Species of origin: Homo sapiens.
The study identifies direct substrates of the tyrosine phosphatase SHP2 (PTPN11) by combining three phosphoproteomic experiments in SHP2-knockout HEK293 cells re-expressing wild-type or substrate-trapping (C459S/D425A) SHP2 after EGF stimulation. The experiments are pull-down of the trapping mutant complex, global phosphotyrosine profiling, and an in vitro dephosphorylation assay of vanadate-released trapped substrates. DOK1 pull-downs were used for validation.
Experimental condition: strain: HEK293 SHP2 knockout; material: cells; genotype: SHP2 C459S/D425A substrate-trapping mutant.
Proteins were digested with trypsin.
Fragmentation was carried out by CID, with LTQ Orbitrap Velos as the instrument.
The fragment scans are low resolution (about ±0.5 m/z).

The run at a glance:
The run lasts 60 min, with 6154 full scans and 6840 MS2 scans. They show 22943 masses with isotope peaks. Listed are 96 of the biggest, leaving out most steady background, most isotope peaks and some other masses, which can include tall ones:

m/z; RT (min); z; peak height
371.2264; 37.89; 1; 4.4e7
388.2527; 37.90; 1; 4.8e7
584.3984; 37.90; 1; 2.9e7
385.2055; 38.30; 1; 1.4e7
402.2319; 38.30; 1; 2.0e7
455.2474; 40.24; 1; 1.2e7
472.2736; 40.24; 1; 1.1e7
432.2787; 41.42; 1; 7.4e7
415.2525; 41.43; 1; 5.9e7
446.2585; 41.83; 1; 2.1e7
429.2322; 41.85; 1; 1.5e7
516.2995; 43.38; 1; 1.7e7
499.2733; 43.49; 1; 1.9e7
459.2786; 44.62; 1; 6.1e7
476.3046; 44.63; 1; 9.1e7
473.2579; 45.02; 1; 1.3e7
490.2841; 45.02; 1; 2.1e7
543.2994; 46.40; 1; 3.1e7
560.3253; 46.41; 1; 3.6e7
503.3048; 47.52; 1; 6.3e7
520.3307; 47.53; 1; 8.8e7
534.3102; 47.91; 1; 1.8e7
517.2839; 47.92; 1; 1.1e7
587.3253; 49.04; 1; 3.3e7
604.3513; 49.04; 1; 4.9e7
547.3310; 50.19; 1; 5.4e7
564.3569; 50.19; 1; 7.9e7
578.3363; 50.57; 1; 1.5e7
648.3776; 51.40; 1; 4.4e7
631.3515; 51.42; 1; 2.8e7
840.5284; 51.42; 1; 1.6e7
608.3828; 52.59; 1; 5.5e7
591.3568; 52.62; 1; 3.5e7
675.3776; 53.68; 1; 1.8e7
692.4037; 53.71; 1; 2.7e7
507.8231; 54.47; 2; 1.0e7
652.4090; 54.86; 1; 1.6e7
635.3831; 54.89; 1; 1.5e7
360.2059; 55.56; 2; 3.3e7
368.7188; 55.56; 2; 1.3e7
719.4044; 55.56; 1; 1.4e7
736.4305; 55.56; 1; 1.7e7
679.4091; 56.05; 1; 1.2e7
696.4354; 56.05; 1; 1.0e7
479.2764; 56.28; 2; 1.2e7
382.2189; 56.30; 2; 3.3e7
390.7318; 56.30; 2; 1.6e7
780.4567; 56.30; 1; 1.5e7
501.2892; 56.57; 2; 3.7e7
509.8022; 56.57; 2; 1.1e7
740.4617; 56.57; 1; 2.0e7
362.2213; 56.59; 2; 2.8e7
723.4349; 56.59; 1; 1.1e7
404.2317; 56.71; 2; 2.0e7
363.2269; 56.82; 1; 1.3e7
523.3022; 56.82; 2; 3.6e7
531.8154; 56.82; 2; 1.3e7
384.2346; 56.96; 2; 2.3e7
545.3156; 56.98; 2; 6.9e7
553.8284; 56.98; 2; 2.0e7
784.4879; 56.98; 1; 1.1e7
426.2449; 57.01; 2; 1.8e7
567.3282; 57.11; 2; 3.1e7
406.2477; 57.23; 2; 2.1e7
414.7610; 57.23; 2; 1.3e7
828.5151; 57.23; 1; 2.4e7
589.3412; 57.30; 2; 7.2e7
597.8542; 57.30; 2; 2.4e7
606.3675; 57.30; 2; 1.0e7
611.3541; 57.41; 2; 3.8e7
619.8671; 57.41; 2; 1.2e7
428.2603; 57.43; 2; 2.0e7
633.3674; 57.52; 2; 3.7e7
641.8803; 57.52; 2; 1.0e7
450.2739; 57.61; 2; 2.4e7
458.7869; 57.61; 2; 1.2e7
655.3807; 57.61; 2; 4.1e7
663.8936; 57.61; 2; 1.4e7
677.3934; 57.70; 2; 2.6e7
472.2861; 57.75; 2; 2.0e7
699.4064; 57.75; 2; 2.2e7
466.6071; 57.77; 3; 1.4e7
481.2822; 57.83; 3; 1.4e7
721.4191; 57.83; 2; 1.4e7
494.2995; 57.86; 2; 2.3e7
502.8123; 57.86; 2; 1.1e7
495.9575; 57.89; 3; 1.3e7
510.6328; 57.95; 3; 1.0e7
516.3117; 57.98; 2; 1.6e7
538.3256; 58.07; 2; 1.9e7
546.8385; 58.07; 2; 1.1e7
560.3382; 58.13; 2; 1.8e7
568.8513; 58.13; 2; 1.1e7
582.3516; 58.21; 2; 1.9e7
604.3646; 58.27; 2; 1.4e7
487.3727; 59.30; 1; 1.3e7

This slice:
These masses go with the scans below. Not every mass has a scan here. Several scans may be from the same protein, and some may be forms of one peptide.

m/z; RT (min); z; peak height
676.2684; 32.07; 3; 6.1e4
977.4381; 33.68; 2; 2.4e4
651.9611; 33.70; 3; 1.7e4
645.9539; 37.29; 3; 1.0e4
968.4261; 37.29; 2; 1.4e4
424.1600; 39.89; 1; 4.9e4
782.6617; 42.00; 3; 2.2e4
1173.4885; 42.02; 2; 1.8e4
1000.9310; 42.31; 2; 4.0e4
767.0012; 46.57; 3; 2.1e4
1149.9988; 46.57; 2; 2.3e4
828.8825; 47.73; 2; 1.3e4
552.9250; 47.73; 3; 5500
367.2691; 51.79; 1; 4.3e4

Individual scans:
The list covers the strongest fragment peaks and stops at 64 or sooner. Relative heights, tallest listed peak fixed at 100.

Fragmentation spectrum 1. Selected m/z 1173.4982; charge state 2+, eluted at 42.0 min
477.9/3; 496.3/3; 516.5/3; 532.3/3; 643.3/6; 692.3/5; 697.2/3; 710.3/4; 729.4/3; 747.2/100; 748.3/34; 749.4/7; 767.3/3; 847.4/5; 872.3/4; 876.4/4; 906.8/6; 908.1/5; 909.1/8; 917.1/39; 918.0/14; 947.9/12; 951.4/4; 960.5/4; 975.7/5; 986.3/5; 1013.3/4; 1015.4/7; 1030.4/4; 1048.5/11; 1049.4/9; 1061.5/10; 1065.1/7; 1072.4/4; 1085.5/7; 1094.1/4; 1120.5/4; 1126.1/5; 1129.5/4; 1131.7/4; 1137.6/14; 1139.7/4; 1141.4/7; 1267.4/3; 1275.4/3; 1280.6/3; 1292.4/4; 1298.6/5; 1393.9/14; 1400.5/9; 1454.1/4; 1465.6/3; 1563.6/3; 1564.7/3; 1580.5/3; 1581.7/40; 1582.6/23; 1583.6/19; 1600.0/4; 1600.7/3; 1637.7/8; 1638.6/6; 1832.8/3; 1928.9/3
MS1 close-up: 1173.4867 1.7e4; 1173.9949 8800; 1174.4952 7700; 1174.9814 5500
Annotated peaks: 532.3 y3; 747.2 y5; 947.9 y7; 1048.5 y8; 1393.9 y11; 917.1 y16 2+; 1061.5 y19 2+; 1298.6 b13; 1600.0 b16; 1928.9 b19; 643.3 y4-NH3; 729.4 y5-H2O; 496.3 b5-H2O; 1280.6 b13-H2O; 1581.7 b16-H2O; 748.3 y5 13C; 1049.4 y8 13C; 1582.6 b16-H2O 13C
Peptide candidates:
- [-17.0265]-QIDSSPVGGETDETTVSQNY[+79.9663]R - confident, 98%
Protein: Protein transport protein Sec16A (SEC16A, O15027)

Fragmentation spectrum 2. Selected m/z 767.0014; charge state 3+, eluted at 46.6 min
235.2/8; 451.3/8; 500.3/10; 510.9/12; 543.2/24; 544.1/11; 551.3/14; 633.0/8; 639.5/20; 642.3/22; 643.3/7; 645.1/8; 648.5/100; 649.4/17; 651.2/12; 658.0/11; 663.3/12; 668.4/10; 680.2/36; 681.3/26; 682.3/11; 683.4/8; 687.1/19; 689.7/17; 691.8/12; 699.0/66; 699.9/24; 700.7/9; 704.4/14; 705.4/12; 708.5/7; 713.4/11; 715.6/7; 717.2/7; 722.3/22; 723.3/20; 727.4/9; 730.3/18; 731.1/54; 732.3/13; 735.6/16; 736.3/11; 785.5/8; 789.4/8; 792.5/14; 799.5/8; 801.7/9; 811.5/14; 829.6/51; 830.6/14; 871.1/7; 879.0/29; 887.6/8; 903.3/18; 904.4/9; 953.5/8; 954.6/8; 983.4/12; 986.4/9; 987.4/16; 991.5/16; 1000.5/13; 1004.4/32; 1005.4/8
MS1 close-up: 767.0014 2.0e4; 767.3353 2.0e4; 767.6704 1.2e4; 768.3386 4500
Annotated peaks: 551.3 y4; 680.2 y5; 953.5 y8; 648.5 y12 2+; 699.0 y13 2+; 829.6 y15 2+; 879.0 y16 2+; 1000.5 y17 2+; 543.2 b4; 642.3 b5; 789.4 b6; 903.3 b7; 1004.4 b8; 717.2 b13 2+; 663.3 y5-NH3; 986.4 b8-H2O; 987.4 b8-NH3; 708.5 b13-H2O 2+; 544.1 b4 13C; 643.3 b5 13C; 904.4 b7 13C; 1005.4 b8 13C
Peptide candidates:
- GELY[+79.9663]VFNTPSGTSSVETQM[+15.9949]R - fairly confident, 90%
Protein: GRB2-associated-binding protein 1 (GAB1, Q13480)

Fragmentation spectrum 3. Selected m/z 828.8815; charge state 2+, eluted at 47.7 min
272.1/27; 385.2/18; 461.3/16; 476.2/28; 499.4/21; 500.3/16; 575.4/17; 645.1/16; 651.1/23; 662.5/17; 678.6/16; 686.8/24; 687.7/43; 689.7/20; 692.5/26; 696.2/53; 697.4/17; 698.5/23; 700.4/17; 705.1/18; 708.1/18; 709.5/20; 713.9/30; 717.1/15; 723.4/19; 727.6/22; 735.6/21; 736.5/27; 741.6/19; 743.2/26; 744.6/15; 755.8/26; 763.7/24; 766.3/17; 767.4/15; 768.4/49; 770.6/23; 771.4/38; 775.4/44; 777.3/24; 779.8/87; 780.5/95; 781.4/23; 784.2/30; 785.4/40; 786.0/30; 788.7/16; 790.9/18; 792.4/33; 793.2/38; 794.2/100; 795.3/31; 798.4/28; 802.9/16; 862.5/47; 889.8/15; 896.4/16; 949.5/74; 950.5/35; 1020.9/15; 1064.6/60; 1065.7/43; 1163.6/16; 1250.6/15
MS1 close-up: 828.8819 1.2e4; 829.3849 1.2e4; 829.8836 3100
Annotated peaks: 272.1 y2; 385.2 y3; 499.4 y4; 775.4 y6; 862.5 y7; 949.5 y8; 1064.6 y9; 1163.6 y10; 1250.6 y11; 708.1 b7; 476.2 b5-H2O; 777.3 b8-H2O; 784.2 b9-H3PO4; 779.8 parent-H3PO4 2+; 950.5 y8 13C; 1065.7 y9 13C
Peptide candidates:
- APS[+79.9663]ASVDSSLYNLPR - fairly confident, 90%
- APSAS[+79.9663]VDSSLYNLPR - doubtful, 10%
The doubt is over which residue is modified.
Protein: GRB2-associated-binding protein 1 (GAB1, Q13480)

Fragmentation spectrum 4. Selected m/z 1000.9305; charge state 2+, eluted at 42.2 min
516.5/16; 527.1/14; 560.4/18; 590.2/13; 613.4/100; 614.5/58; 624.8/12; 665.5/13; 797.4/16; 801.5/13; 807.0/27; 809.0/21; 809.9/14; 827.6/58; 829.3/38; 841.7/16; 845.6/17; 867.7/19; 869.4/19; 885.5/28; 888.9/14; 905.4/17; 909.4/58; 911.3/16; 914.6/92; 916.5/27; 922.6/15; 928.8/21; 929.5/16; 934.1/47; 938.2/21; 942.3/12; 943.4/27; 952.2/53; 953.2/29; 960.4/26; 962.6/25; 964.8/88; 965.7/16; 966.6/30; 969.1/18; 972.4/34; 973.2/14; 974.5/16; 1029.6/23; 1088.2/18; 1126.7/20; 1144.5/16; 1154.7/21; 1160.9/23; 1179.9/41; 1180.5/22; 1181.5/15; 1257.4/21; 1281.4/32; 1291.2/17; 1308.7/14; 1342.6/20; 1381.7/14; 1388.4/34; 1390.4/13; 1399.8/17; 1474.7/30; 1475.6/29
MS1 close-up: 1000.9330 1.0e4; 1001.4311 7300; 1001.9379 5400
Annotated peaks: 516.5 y4; 613.4 y5; 827.6 y7; 914.6 y8; 1029.6 y9; 1474.7 y12; 527.1 b5; 972.4 b8; 1388.4 b12; 1126.7 y10-H2O; 1257.4 b11-H2O; 829.3 a7; 1475.6 y12 13C
Peptide candidates:
- SQSSHSY[+79.9663]DDSTLPLIDR - doubtful, 30%
- SQSSHS[+79.9663]YDDSTLPLIDR - doubtful, 30%
- S[+79.9663]QSSHSYDDSTLPLIDR - doubtful, 25%
- SQS[+79.9663]SHSYDDSTLPLIDR - doubtful, 5%
The doubt is over which residue is modified.
Protein: Catenin delta-1 (CTNND1, O60716)

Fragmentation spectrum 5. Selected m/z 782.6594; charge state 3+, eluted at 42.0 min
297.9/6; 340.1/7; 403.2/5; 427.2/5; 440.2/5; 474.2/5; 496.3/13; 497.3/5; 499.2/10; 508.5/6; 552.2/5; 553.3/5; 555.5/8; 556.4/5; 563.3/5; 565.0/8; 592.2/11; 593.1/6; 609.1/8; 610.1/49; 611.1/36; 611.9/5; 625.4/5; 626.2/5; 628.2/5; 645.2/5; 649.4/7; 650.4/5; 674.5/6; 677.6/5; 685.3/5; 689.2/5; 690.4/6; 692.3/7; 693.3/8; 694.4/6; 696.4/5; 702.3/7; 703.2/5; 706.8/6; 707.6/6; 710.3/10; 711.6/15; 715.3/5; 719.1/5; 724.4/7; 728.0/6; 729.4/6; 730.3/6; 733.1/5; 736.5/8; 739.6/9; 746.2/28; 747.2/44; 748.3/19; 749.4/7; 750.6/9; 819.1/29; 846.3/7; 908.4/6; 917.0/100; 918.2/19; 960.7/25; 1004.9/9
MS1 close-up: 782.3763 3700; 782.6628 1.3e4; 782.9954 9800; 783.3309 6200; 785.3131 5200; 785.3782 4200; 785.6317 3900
Annotated peaks: 747.2 y5; 846.3 y6; 819.1 y14 2+; 917.0 y16 2+; 960.7 y17 2+; 340.1 b3; 427.2 b4; 710.3 b7; 1004.9 b19 2+; 692.3 b7-H2O; 693.3 b7-NH3; 748.3 y5 13C
Peptide candidates:
- [-17.0265]-QIDSSPVGGETDETTVS[+79.9663]QNYR - leaning, 65%
- [-17.0265]-QIDSSPVGGETDETTVSQNY[+79.9663]R - doubtful, 25%
The doubt is over which residue is modified.
Protein: Protein transport protein Sec16A (SEC16A, O15027)

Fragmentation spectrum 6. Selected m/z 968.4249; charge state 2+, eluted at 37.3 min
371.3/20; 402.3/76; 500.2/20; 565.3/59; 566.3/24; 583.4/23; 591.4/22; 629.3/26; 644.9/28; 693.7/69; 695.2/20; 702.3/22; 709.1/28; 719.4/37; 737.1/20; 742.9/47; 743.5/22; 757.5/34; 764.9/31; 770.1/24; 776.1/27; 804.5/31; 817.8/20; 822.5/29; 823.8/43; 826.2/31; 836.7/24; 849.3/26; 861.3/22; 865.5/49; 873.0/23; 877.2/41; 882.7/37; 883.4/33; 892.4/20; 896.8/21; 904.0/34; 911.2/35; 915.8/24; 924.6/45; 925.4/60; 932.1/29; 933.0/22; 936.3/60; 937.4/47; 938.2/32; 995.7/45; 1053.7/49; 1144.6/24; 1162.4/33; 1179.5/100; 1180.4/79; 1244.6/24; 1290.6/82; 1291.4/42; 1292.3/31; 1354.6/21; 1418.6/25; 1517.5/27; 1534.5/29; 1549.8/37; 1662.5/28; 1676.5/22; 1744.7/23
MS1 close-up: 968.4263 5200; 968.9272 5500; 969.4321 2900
Annotated peaks: 402.3 y4; 565.3 y5; 693.7 y6; 822.5 y7; 936.3 y8; 1179.5 y9; 826.2 y13 2+; 883.4 y14 2+; 500.2 b5; 629.3 b6; 757.5 b7; 1534.5 b12; 1662.5 b14; 1418.6 y11-H2O; 1354.6 b11-NH3; 1744.7 b15-NH3; 371.3 a4; 566.3 y5 13C; 1180.4 y9 13C
Peptide candidates:
- VADLTEQY[+79.9663]NEQYGAVR - confident, 99%
Protein: RNA-binding protein 4 (RBM4, Q9BWF3)

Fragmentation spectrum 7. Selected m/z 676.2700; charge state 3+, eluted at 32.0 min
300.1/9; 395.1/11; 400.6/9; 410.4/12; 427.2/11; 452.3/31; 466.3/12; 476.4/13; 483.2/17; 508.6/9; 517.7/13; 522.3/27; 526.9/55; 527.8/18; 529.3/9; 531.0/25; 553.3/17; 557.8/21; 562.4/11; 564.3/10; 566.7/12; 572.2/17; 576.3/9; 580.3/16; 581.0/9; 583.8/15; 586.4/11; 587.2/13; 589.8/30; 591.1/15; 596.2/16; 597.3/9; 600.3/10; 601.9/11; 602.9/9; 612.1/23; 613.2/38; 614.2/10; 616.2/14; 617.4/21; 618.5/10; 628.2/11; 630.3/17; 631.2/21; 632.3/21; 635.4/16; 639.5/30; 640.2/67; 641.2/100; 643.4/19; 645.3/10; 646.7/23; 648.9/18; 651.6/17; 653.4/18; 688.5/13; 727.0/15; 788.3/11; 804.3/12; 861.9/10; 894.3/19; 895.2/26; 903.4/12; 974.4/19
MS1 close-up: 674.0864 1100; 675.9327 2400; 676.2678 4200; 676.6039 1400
Annotated peaks: 452.3 y3; 580.3 y4; 894.3 y6; 526.9 y8 2+; 903.4 b7; 974.4 b8; 688.5 b11 2+
Peptide candidates:
- Y[+79.9663]RPYDGAASAY[+79.9663]AQNYR at M+1 - tentative, 50%
- YRPY[+79.9663]DGAASAY[+79.9663]AQNYR at M+1 - doubtful, 35%
The doubt is over which residue is modified.
Protein: Protein transport protein Sec16A (SEC16A, O15027)

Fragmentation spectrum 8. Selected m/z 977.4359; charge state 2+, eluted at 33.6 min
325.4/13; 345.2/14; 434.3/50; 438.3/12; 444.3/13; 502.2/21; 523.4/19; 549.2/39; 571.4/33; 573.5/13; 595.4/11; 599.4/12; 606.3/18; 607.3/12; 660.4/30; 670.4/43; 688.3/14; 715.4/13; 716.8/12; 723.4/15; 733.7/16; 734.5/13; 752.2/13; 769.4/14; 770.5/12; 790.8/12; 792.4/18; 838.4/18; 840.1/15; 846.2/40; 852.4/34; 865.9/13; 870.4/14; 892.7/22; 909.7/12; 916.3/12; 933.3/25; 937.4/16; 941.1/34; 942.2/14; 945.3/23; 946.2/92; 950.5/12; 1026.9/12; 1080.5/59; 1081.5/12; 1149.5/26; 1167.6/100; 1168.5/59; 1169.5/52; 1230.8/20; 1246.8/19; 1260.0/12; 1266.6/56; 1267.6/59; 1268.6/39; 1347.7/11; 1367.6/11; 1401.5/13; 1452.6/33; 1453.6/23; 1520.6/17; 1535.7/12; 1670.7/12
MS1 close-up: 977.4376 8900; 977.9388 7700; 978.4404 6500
Annotated peaks: 434.3 y4; 549.2 y5; 852.4 y8; 1080.5 y10; 1167.6 y11; 1266.6 y12; 1452.6 y14; 1670.7 y16; 502.2 b5; 688.3 b7; 1520.6 b15; 1149.5 y11-H2O; 1347.7 y13-H2O; 670.4 b7-H2O; 769.4 b8-H2O; 1081.5 y10 13C; 1168.5 y11 13C; 1453.6 y14 13C
Peptide candidates:
- PEGAM[+15.9949]SVVSVETSDDGTTR - fairly confident, 90%
Protein: Catenin delta-1 (CTNND1, O60716)

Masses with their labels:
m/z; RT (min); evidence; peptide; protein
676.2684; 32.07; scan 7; Y[+79.9663]RPYDGAASAY[+79.9663]AQNYR at M+1 (site uncertain); SEC16A
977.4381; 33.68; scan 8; PEGAM[+15.9949]SVVSVETSDDGTTR; CTNND1
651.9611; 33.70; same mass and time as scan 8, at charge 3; PEGAM[+15.9949]SVVSVETSDDGTTR; CTNND1
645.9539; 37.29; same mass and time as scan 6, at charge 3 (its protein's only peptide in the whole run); VADLTEQY[+79.9663]NEQYGAVR; RBM4 (rests on one peptide)
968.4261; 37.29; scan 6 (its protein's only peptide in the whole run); VADLTEQY[+79.9663]NEQYGAVR; RBM4 (rests on one peptide)
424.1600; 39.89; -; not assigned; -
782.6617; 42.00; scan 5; [-17.0265]-QIDSSPVGGETDETTVS[+79.9663]QNYR (site uncertain); SEC16A
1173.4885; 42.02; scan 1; [-17.0265]-QIDSSPVGGETDETTVSQNY[+79.9663]R; SEC16A
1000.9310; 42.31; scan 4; SQSSHSY[+79.9663]DDSTLPLIDR (site uncertain); CTNND1
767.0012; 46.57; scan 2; GELY[+79.9663]VFNTPSGTSSVETQM[+15.9949]R; GAB1
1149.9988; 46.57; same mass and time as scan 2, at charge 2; GELY[+79.9663]VFNTPSGTSSVETQM[+15.9949]R; GAB1
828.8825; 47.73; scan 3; APS[+79.9663]ASVDSSLYNLPR (site uncertain); GAB1
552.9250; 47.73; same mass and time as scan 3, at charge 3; APS[+79.9663]ASVDSSLYNLPR (site uncertain); GAB1
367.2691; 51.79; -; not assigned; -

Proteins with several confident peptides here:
- Scans 1, 5 and 7: 2 peptides of Protein transport protein Sec16A (SEC16A, O15027). These scans cover residues 565-585 and 1199-1214 of its 2357 residues.
- Scans 2 and 3: 2 peptides of GRB2-associated-binding protein 1 (GAB1, Q13480). These scans cover residues 249-263 and 282-301 of its 694 residues.
- Scans 4 and 8: 2 peptides of Catenin delta-1 (CTNND1, O60716). These scans cover residues 117-135 and 859-875 of its 968 residues.